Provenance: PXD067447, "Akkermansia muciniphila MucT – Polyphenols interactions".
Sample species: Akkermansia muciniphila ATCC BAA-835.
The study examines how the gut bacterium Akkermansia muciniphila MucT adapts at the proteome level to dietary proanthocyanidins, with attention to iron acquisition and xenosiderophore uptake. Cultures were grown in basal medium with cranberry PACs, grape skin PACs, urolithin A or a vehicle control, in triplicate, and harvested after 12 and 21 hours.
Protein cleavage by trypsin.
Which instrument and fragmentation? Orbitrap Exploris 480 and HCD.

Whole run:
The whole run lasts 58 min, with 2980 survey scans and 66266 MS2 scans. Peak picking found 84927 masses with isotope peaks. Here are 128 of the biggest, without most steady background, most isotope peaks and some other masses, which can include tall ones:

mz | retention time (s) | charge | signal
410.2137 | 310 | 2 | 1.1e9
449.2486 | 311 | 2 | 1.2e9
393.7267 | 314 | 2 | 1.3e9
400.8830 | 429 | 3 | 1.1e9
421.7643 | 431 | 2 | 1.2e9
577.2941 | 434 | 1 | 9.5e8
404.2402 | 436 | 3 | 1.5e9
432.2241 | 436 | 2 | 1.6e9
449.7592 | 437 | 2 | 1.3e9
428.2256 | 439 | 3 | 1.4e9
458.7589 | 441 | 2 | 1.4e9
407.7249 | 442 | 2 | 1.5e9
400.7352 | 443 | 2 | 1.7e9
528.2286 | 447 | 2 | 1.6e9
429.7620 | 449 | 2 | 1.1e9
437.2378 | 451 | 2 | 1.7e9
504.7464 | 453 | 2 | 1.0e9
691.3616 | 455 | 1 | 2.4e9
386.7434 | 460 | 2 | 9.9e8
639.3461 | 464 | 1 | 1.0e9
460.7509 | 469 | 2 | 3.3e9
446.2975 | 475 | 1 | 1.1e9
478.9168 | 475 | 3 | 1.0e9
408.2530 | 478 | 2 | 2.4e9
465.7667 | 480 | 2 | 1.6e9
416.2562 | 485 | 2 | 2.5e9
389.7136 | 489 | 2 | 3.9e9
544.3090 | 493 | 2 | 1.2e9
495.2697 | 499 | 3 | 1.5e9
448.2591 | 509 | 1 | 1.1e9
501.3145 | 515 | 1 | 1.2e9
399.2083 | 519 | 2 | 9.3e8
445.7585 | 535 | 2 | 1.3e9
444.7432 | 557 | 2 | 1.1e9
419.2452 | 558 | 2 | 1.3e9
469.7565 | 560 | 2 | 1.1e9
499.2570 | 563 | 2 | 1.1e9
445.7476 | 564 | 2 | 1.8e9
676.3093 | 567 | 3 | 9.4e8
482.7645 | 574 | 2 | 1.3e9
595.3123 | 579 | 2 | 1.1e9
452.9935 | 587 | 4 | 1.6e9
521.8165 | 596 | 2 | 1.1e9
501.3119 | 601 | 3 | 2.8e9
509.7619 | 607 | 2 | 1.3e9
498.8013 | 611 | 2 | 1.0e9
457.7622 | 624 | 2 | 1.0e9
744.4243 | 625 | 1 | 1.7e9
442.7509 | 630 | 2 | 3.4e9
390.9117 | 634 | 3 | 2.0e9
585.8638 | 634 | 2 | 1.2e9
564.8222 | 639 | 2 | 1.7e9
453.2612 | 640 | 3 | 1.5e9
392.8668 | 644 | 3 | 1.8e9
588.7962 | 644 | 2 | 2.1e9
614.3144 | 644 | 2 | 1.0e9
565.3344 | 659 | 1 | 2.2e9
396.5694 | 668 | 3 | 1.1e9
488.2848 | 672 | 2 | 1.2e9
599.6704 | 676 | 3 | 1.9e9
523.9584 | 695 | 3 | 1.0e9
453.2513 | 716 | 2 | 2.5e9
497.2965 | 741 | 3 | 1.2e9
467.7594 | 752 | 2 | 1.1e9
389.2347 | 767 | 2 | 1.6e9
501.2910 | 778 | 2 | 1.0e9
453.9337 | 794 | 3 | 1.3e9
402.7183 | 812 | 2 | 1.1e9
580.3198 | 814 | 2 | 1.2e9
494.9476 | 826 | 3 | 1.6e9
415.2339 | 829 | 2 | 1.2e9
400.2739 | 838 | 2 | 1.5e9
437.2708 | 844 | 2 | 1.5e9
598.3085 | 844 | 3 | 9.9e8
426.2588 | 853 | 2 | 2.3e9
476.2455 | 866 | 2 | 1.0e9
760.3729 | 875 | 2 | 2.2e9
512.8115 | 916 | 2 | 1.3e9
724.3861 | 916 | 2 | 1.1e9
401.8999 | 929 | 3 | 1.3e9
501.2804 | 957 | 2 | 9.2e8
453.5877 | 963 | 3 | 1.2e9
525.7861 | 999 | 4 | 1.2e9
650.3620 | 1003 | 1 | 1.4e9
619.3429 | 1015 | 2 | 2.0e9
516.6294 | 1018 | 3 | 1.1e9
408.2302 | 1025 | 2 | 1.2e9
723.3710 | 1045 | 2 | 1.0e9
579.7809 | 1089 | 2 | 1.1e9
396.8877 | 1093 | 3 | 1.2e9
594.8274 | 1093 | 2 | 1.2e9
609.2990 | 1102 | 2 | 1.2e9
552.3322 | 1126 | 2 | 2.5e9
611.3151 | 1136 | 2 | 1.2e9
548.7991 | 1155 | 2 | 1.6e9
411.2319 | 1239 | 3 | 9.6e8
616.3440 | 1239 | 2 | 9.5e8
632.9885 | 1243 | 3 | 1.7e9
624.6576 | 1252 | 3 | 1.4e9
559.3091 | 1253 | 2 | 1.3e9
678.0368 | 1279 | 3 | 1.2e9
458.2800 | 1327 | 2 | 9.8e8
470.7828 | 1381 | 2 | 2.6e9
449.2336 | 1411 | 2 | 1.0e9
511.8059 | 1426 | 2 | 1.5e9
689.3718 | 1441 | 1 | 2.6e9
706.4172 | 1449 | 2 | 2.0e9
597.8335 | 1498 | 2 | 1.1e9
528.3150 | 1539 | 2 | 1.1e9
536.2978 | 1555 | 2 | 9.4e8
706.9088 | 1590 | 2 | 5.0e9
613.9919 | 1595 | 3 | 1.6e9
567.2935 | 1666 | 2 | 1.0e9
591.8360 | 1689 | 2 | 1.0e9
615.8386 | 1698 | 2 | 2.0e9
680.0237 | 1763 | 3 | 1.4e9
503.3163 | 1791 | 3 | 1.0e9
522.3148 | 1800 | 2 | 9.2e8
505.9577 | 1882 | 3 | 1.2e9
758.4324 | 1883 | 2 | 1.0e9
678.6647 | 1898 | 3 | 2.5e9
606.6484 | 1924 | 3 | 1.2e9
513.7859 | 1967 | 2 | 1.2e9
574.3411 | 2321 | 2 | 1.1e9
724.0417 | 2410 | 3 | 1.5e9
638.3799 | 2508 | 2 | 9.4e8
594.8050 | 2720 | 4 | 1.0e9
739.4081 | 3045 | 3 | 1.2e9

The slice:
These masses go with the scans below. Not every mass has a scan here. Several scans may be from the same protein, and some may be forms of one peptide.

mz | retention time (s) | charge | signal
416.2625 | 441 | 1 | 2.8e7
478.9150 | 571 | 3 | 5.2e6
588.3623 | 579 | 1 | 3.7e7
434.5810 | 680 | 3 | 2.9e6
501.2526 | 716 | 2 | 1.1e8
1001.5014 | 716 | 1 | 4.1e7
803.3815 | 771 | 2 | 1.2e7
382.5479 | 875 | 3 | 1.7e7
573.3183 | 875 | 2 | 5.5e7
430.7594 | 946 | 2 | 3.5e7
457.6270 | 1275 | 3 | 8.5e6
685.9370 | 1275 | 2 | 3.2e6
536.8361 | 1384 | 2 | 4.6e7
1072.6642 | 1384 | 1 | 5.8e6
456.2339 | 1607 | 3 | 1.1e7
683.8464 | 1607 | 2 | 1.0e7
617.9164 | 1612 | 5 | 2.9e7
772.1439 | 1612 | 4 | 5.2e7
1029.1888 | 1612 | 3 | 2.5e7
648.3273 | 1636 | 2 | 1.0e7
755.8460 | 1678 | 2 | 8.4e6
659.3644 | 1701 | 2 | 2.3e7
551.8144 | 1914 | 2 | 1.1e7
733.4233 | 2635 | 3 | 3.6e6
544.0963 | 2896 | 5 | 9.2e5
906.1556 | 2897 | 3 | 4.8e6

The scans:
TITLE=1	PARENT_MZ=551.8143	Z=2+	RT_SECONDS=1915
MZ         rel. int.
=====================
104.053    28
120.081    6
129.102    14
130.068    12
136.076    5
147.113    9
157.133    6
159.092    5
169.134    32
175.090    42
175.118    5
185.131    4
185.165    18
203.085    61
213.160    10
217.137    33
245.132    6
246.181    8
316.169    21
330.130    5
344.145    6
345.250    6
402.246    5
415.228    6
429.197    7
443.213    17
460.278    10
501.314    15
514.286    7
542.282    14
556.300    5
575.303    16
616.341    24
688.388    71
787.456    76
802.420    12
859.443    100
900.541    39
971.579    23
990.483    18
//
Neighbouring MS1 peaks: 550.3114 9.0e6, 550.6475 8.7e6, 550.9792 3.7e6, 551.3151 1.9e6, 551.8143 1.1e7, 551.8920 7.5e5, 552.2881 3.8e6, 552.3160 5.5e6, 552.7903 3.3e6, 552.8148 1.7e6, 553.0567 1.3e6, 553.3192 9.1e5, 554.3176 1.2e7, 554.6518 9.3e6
Assigned peaks: 147.11 = y1 +K, 246.18 = y2 +V, 345.25 = y3 +V, 460.28 = y4 +D, 575.30 = y5 +D, 688.39 = y6 +L, 787.46 = y7 +V, 900.54 = y8 +I, 971.58 = y9 +A, 203.09 = b2 +MA, 316.17 = b3 +I, 129.10 = y1-18, 175.09 = a2, 185.17 = int IV-28, 213.16 = int IV, 330.13 = int DDV, 344.15 = int LDD, 429.20 = int DDVV, 443.21 = int VLDD, 104.05 = M immonium
Likeliest peptide: MAIVLDDVVK
Estimated confidence: almost certain, 99%
Lower-ranked matches: nothing close
Likely interfering peptide: LMGWDVQVR, 2+, precursor 552.29. Ions: 175.12 = y1, 245.13 = b2, 402.25 = y3, 501.31 = y4, 616.34 = y5, 802.42 = y6, 859.44 = y7, 990.48 = y8

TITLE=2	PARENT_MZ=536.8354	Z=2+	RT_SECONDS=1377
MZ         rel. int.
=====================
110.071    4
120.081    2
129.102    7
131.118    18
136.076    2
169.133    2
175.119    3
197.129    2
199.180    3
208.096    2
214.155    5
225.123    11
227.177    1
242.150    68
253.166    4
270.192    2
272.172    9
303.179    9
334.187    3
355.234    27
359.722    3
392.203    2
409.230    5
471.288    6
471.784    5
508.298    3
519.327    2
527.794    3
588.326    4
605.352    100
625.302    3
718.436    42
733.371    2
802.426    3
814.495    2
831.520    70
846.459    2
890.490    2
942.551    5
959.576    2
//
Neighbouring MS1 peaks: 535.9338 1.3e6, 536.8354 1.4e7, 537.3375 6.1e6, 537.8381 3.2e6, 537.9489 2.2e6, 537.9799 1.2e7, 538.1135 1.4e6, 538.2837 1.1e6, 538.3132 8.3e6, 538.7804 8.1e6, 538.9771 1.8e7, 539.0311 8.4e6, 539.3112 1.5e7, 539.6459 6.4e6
Assigned peaks: 175.12 = y1 +R, 272.17 = y2 +P, 409.23 = y3 +H, 508.30 = y4 +V, 605.35 = y5 +P, 303.18 = y5^2, 718.44 = y6 +L, 359.72 = y6^2, 831.52 = y7 +I, 959.58 = y8 +Q, 242.15 = b2 +LQ, 355.23 = b3 +I, 392.20 = y3-17, 588.33 = y5-17, 814.50 = y7-17, 942.55 = y8-17, 471.78 = y8-17^2, 225.12 = b2-17, 214.16 = a2, 169.13 = int PV-28, 197.13 = int PV, 199.18 = int IL-28, 227.18 = int IL, 334.19 = int PVH, 110.07 = H immonium
Likeliest peptide: LQILPVHPR
Estimated confidence: almost certain, 99%
Lower-ranked matches: nothing close

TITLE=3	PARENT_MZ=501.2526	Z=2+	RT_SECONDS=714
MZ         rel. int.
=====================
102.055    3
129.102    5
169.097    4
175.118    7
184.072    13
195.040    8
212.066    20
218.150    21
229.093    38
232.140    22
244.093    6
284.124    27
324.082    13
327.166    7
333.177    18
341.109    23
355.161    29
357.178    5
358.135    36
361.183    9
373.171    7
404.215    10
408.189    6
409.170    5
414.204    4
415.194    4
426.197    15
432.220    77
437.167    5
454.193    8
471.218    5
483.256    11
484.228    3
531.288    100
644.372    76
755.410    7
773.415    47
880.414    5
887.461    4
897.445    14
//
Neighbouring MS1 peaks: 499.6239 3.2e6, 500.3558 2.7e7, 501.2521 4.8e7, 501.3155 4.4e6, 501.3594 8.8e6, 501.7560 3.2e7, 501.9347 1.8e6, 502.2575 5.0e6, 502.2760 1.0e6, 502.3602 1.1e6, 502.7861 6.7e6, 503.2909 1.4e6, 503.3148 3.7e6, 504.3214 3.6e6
Assigned peaks: 175.12 = y1 +R, 232.14 = y2 +G, 361.18 = y3 +E, 432.22 = y4 +A, 531.29 = y5 +V, 644.37 = y6 +L, 773.42 = y7 +E, 887.46 = y8 +N, 229.09 = b2 +NN, 358.14 = b3 +E, 471.22 = b4 +L, 415.19 = y4-17, 755.41 = y7-18, 212.07 = b2-17, 341.11 = b3-17, 454.19 = b4-17, 244.09 = int NE, 357.18 = int NEL, 102.06 = E immonium
Likeliest peptide: NNELVAEGR
Estimated confidence: highly likely, 90%
Lower-ranked matches: nothing close

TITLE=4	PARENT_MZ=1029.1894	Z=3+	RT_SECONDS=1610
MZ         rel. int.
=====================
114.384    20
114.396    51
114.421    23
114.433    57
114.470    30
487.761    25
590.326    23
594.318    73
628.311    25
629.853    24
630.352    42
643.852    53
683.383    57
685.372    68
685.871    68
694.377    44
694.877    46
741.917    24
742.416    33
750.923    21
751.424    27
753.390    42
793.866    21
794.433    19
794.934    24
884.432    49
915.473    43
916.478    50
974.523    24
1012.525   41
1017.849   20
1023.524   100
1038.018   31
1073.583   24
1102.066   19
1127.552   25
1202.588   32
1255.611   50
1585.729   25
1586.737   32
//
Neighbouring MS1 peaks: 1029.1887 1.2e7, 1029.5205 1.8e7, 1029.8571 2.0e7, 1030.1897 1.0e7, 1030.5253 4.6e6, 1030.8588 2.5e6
Assigned peaks: 590.33 = y5, 753.39 = y6 +Y, 884.43 = y7 +M, 1012.53 = y8 +K, 1127.55 = y9 +D, 1255.61 = y11 +GA, 628.31 = y11^2, 1585.73 = y14 +SNE, 683.38 = b7, 974.52 = b10 +PGH, 487.76 = b10^2, 1073.58 = b11 +V, 594.32 = b12^2 +N, 643.85 = b13^2 +V, 694.38 = b14^2 +T, 750.92 = b15^2 +L, 794.43 = b16^2 +S, 685.37 = b14-18^2, 741.92 = b15-18^2, 685.87 = b14-18^2 isotope, 694.88 = b14^2 isotope, 742.42 = b15-18^2 isotope, 751.42 = b15^2 isotope, 794.93 = b16^2 isotope, 1586.74 = y14 isotope
Likeliest peptide: AGVDLARPGHVNVTLSNEGADKMYNLTSR
Estimated confidence: almost certain, 99%
Lower-ranked matches: nothing close

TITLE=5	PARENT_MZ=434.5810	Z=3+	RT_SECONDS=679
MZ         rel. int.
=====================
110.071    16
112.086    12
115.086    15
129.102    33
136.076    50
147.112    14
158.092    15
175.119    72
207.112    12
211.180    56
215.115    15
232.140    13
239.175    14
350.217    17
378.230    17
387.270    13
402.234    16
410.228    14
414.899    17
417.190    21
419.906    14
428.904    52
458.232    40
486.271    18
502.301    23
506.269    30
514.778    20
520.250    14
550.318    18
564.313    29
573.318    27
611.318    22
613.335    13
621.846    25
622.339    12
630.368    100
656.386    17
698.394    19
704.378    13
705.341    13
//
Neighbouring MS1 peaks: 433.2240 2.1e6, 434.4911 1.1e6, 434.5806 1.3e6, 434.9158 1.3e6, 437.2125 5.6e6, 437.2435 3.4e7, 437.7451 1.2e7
Assigned peaks: 175.12 = y1 +R, 387.27 = y3 +IV, 502.30 = y4 +D, 573.32 = y10^2, 486.27 = b4, 458.23 = b8^2, 514.78 = b9^2 +I, 564.31 = b10^2 +V, 158.09 = y1-17, 698.39 = y6-17, 506.27 = b9-17^2, 428.90 = prec-17^3, 112.09 = R-17 immonium
Likeliest peptide: RESLTGRDIVR
Estimated confidence: almost certain, 99%
Lower-ranked matches: nothing close

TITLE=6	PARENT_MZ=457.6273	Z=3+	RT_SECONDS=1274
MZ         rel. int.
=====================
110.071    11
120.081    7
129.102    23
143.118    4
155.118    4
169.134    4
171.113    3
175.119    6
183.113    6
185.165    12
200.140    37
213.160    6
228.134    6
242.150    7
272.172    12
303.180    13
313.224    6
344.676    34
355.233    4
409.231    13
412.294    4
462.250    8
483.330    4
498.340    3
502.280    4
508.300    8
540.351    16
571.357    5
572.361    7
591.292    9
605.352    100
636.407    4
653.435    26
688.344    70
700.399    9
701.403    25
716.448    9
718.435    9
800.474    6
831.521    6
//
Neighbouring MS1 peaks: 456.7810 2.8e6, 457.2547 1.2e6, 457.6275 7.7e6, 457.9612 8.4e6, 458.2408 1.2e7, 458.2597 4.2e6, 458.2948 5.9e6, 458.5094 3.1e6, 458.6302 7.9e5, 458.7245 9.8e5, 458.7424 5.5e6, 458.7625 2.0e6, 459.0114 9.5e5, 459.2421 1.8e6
Compared with scan 2, the neutral mass is about 298.20 Da heavier. Shared peaks include scan 2's y1, y2, y3, y4, y5, y5^2, y6 and y7. Shifted by that mass: scan 2's b2 to 540.35 (b5 here), b3 to 653.44 (b6 here).
Assigned peaks: 175.12 = y1 +R, 272.17 = y2 +P, 409.23 = y3 +H, 508.30 = y4 +V, 605.35 = y5 +P, 303.18 = y5^2, 718.44 = y6 +L, 831.52 = y7 +I, 636.41 = y11^2, 171.11 = b2 +VA, 412.29 = b4 +KL, 540.35 = b5 +Q, 653.44 = b6 +I, 701.40 = y6-17, 143.12 = a2, 200.14 = int AK, 242.15 = int LQ, 313.22 = int AKL, 355.23 = int LQI, 483.33 = int KLQI, 110.07 = H immonium
Likeliest peptide: VAKLQILPVHPR
Estimated confidence: almost certain, 99%
Lower-ranked matches: nothing close

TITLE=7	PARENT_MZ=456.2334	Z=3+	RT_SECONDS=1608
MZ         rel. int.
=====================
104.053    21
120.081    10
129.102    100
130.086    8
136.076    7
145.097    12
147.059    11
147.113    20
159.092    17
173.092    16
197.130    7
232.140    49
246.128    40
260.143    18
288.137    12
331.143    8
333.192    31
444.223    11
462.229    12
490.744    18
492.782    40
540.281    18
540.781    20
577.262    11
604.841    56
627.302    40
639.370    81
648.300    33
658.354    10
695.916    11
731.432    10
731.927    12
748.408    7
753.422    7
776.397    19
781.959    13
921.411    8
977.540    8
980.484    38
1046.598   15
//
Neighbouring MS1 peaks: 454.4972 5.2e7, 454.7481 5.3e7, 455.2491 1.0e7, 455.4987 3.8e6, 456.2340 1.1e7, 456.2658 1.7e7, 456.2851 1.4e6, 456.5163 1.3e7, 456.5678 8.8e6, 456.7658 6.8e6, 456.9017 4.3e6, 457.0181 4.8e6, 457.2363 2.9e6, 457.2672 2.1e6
Assigned peaks: 147.11 = y1 +K, 333.19 = y2 +W, 462.23 = y3 +E, 577.26 = y4 +D, 648.30 = y5 +A, 776.40 = y6 +K, 980.48 = y8 +GF, 490.74 = y8^2, 540.28 = y9^2 +V, 627.30 = y10^2 +C(pam), 288.14 = b2 +IC(pam), 444.22 = b4 +VG, 129.10 = y1-18, 130.09 = y1-17, 260.14 = a2, 331.14 = int C(pam)VG, 120.08 = F immonium, 159.09 = W immonium, 540.78 = y9^2 isotope
Likeliest peptide: IC(pam)VGFKADEWK
Estimated confidence: highly likely, 90%
Lower-ranked matches: nothing close

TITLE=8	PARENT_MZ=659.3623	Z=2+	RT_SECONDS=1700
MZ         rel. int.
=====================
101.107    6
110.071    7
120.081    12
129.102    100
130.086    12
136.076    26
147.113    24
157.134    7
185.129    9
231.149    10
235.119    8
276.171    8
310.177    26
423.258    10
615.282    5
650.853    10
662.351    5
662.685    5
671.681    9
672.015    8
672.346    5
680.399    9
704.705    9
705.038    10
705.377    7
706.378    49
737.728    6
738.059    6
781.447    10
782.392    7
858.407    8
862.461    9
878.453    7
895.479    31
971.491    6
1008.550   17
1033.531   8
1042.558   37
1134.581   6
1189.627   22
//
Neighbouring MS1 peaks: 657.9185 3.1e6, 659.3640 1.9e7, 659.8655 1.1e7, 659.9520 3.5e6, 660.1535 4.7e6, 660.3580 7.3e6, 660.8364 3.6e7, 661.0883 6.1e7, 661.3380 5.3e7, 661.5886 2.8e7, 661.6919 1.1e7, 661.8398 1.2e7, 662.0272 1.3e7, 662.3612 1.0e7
Assigned peaks: 147.11 = y1 +K, 310.18 = y2 +Y, 423.26 = y3 +L, 680.40 = y6 +SGL, 781.45 = y7 +T, 1042.56 = y9 +FN, 1189.63 = y10 +F, 276.17 = b2 +KF, 1008.55 = b9, 129.10 = y1-18, 130.09 = y1-17, 101.11 = a1, 650.85 = prec-17^2, 120.08 = F immonium, 136.08 = Y immonium
Likeliest peptide: KFFNTSGLLYK
Estimated confidence: almost certain, 99%
Lower-ranked matches: nothing close

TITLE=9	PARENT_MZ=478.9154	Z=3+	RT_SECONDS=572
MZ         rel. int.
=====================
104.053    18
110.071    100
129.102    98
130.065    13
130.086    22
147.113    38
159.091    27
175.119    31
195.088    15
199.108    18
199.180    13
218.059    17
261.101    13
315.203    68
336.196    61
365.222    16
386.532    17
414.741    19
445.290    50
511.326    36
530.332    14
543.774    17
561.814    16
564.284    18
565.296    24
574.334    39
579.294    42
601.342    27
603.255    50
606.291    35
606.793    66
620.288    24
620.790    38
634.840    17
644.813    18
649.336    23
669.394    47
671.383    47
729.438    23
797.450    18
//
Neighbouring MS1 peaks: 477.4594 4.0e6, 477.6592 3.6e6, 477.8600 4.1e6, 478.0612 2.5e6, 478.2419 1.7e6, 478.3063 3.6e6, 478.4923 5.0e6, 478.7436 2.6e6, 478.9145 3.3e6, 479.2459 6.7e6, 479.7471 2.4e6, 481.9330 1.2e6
Assigned peaks: 147.11 = y1 +K, 564.28 = y9^2, 649.34 = y11^2 +GL, 195.09 = b2 +HG, 543.77 = b9^2, 579.29 = b10^2 +A, 644.81 = b11^2 +M, 129.10 = y1-18, 130.09 = y1-17, 104.05 = M immonium, 110.07 = H immonium
Likeliest peptide: HGLHEEVRQAMK
Estimated confidence: almost certain, 99%
Lower-ranked matches: nothing close
Likely interfering peptide: AMREDWAKNHPEAAKR, 4+, precursor 478.24. Ions: 175.12 = y1, 445.29 = y4, 574.33 = y5, 603.26 = b5, 671.38 = y6

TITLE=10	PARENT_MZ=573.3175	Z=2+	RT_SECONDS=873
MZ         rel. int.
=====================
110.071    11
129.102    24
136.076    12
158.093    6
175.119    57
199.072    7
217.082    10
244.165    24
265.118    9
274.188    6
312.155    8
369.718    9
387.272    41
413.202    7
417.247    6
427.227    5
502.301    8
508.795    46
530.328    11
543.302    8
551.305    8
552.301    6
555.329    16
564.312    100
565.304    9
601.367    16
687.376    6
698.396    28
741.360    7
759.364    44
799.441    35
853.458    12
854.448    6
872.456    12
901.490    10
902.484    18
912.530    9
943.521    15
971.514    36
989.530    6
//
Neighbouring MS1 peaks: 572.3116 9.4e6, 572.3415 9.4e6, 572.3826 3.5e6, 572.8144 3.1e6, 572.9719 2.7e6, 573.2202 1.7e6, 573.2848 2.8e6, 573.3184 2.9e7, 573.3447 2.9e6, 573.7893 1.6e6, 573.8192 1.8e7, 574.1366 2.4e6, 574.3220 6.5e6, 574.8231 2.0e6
Against scan 5, the neutral mass is about 156.10 Da lighter. Recurring here: scan 5's y1, y3 and y4.
Assigned peaks: 175.12 = y1 +R, 274.19 = y2 +V, 387.27 = y3 +I, 502.30 = y4 +D, 508.80 = y9^2, 217.08 = b2 +ES, 759.36 = b7, 971.51 = b9 +IV, 158.09 = y1-17, 698.40 = y6-17, 799.44 = y7-17, 912.53 = y8-17, 199.07 = b2-18, 312.16 = b3-18, 413.20 = b4-18, 741.36 = b7-18, 943.52 = a9, 564.31 = prec-18^2
Likeliest peptide: ESLTGRDIVR
Estimated confidence: almost certain, 99%
Lower-ranked matches: nothing close

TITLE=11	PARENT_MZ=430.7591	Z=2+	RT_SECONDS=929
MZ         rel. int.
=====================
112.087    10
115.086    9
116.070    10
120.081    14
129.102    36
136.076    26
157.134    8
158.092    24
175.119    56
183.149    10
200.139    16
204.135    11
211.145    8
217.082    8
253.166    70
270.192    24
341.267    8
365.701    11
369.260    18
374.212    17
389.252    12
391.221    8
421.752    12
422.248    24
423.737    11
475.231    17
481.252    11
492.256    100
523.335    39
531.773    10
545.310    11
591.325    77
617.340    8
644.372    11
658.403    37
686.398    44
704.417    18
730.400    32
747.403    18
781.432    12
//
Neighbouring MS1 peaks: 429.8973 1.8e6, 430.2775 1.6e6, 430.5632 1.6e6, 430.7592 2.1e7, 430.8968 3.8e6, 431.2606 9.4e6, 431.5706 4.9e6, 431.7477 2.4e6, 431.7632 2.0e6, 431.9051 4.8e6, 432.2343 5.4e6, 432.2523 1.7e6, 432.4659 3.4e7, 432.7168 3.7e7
Assigned peaks: 175.12 = y1 +R, 492.26 = y4 +PGY, 591.33 = y5 +V, 270.19 = b2 +IR, 369.26 = b3 +V, 523.34 = b5 +PG, 686.40 = b6 +Y, 158.09 = y1-17, 475.23 = y4-17, 730.40 = y6-17, 365.70 = y6-17^2, 253.17 = b2-17, 341.27 = a3, 658.40 = a6, 421.75 = prec-18^2, 422.25 = prec-17^2, 112.09 = R-17 immonium, 136.08 = Y immonium
Likeliest peptide: IRVPGYR
Estimated confidence: almost certain, 99%
Lower-ranked matches: nothing close

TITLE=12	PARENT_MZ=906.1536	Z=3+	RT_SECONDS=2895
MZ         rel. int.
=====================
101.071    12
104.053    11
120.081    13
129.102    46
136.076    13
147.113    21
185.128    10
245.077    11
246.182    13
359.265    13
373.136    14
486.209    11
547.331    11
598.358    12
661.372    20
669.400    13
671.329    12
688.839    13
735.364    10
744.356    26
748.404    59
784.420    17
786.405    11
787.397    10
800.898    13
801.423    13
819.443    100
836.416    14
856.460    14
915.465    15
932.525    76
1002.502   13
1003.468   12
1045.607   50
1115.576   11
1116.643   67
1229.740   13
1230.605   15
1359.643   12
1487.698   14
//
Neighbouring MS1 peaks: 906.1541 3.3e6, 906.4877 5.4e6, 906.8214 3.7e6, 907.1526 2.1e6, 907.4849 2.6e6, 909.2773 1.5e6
Assigned peaks: 147.11 = y1 +K, 246.18 = y2 +V, 359.27 = y3 +L, 547.33 = y5 +GM, 661.37 = y6 +N, 748.40 = y7 +S, 819.44 = y8 +A, 932.53 = y9 +L, 1045.61 = y10 +L, 1116.64 = y11 +A, 1229.74 = y12 +I, 801.42 = y15^2 +DEQ, 598.36 = b5, 669.40 = b6 +A, 784.42 = b7 +D, 915.47 = b8 +M, 1002.50 = b9 +S, 1115.58 = b10 +L, 1230.61 = b11 +D, 1359.64 = b12 +E, 1487.70 = b13 +Q, 744.36 = b13^2, 800.90 = b14^2 +I, 836.42 = b15^2 +A, 129.10 = y1-18, 671.33 = b12-18^2, 185.13 = int LA, 245.08 = int DE, 373.14 = int DEQ, 101.07 = Q immonium, 104.05 = M immonium
Likeliest peptide: LKDQLADMSLDEQIALLASNGMLVK
Estimated confidence: highly likely, 90%
Lower-ranked matches: nothing close

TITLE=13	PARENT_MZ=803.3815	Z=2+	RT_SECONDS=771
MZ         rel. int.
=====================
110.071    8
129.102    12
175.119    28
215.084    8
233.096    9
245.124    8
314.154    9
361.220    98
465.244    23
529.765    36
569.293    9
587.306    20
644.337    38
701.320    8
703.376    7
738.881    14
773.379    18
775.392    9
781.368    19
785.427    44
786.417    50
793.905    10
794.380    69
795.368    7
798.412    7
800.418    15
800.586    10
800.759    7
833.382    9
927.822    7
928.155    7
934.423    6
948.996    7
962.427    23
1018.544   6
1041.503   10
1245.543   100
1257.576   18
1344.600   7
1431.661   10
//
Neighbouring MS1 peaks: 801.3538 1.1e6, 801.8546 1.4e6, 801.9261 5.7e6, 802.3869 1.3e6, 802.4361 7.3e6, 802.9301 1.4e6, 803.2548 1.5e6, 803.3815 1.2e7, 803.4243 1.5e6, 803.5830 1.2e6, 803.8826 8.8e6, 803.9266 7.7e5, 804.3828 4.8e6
Assigned peaks: 175.12 = y1 +R, 361.22 = y3 +VS, 644.34 = y6 +PAD, 773.38 = y7 +E, 465.24 = y8^2 +R, 529.77 = y9^2 +E, 233.10 = b2 +MT, 833.38 = b7, 962.43 = b8 +E, 1245.54 = b11 +PAD, 1344.60 = b12 +V, 245.12 = y2-17, 1041.50 = y9-17, 1257.58 = y11-17, 215.08 = b2-18, 314.15 = b3-18, 794.38 = prec-18^2
Likeliest peptide: MTVSEEREPADVSR
Estimated confidence: almost certain, 99%
Lower-ranked matches: nothing close

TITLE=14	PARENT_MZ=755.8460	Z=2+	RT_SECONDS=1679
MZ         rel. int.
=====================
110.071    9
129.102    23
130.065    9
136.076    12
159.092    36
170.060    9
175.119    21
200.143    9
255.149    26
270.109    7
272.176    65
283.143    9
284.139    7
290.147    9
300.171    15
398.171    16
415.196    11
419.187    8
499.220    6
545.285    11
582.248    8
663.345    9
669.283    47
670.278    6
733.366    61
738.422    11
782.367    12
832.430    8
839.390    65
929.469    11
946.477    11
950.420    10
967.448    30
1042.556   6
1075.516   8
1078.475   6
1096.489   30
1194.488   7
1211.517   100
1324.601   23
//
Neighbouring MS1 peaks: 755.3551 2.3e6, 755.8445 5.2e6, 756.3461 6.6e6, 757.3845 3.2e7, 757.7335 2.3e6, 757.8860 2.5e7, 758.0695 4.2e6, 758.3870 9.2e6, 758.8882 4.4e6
Assigned peaks: 175.12 = y1 +R, 290.15 = y2 +D, 419.19 = y3 +E, 582.25 = y4 +Y, 669.28 = y5 +S, 782.37 = y6 +I, 839.39 = y7 +G, 967.45 = y8 +Q, 1096.49 = y9 +E, 1211.52 = y10 +D, 1324.60 = y11 +L, 300.17 = b2 +WL, 415.20 = b3 +D, 950.42 = y8-17, 1078.48 = y9-18, 1194.49 = y10-17, 272.18 = a2, 136.08 = Y immonium, 159.09 = W immonium
Likeliest peptide: WLDEQGISYEDR
Estimated confidence: almost certain, 99%
Lower-ranked matches: nothing close

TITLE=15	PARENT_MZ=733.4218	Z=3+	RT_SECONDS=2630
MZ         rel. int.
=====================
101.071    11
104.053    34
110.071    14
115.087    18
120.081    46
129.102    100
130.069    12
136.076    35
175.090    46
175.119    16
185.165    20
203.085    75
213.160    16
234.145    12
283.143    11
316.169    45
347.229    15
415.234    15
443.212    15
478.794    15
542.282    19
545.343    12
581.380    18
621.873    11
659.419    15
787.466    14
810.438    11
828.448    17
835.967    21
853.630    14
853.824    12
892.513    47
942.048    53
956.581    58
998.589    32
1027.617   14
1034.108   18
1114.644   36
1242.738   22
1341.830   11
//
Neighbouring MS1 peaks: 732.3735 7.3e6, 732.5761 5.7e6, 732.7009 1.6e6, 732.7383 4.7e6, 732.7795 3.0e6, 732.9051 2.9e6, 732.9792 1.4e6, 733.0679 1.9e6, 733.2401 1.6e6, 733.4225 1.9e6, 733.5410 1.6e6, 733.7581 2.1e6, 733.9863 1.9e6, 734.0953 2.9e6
Compared with scan 1, the neutral mass is about 1095.63 Da heavier. The peaks in common include scan 1's b2 and b3. Shifted by that mass: that scan's y1 to 1242.74 (y12 here).
Assigned peaks: 234.15 = y2 +SK, 347.23 = y3 +L, 956.58 = y9, 478.79 = y9^2, 1027.62 = y10 +A, 1114.64 = y11 +S, 1242.74 = y12 +K, 621.87 = y12^2, 835.97 = y16^2, 892.51 = y17^2 +L, 942.05 = y18^2 +V, 998.59 = y19^2 +I, 1034.11 = y20^2 +A, 203.09 = b2 +MA, 316.17 = b3 +I, 415.23 = b4 +V, 129.10 = y1-18, 175.09 = a2, 185.17 = int IV-28, 213.16 = int IV, 443.21 = int VLDD, 101.07 = Q immonium, 104.05 = M immonium
Likeliest peptide: MAIVLDDVVKSAPTVQAILSK
Estimated confidence: almost certain, 99%
Lower-ranked matches: nothing close

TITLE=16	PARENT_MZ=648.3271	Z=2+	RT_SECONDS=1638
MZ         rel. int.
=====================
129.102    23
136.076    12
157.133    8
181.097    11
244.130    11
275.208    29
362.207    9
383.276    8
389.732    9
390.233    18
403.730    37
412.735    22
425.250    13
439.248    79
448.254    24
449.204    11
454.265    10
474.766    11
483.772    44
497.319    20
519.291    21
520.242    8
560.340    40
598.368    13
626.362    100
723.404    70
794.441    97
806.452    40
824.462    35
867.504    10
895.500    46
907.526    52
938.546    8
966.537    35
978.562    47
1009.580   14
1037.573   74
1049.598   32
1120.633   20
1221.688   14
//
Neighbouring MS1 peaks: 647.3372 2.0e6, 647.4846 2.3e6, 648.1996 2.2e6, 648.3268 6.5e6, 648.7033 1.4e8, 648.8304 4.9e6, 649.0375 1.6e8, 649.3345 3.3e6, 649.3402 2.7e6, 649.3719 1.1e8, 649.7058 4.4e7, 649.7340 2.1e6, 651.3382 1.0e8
Assigned peaks: 129.10 = y1-18
Likeliest peptide: ICVGFKADEWK
Estimated confidence: about even, 55%
Lower-ranked matches: nothing close

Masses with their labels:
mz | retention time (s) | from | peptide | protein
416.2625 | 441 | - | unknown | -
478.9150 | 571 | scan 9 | HGLHEEVRQAMK | secD
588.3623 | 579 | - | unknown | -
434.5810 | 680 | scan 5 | RESLTGRDIVR | secD
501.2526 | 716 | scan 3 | NNELVAEGR | secD
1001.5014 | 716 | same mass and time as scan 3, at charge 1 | NNELVAEGR | secD
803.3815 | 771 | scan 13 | MTVSEEREPADVSR | adk
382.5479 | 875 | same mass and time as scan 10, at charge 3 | ESLTGRDIVR | secD
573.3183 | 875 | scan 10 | ESLTGRDIVR | secD
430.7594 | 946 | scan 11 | IRVPGYR | secD
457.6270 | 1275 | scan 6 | VAKLQILPVHPR | secD
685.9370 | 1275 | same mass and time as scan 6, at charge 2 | VAKLQILPVHPR | secD
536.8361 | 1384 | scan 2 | LQILPVHPR | secD
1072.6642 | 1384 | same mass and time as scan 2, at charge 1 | LQILPVHPR | secD
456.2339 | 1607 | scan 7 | IC(pam)VGFKADEWK | Arsenate reductase and related (B2UMD1)
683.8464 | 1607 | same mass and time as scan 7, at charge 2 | IC(pam)VGFKADEWK | Arsenate reductase and related (B2UMD1)
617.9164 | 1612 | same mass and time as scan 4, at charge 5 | AGVDLARPGHVNVTLSNEGADKMYNLTSR | secD
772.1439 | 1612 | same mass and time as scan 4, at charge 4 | AGVDLARPGHVNVTLSNEGADKMYNLTSR | secD
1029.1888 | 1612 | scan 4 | AGVDLARPGHVNVTLSNEGADKMYNLTSR | secD
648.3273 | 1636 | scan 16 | ICVGFKADEWK (uncertain) | Arsenate reductase and related (B2UMD1), if the peptide is right
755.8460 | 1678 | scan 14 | WLDEQGISYEDR | Arsenate reductase and related (B2UMD1)
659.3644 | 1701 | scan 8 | KFFNTSGLLYK | Arsenate reductase and related (B2UMD1)
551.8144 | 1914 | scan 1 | MAIVLDDVVK | secD
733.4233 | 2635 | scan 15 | MAIVLDDVVKSAPTVQAILSK | secD
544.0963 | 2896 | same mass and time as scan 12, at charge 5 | LKDQLADMSLDEQIALLASNGMLVK | Arsenate reductase and related (B2UMD1)
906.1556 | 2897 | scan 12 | LKDQLADMSLDEQIALLASNGMLVK | Arsenate reductase and related (B2UMD1)

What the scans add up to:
- Scans 1, 2, 3, 4, 5, 6, 9, 10, 11 and 15: 10 peptides of Multifunctional fusion protein (secD, B2UL50). These scans cover residues 153-180, 203-242, 250-270 and 779-790 of its 793 residues.
- Scans 7, 8, 12 and 14: 4 peptides of Arsenate reductase and related (Amuc_0237, B2UMD1). These scans cover residues 20-31, 56-66, 70-94 and 104-114 of its 119 residues. Scan 16 may belong here too.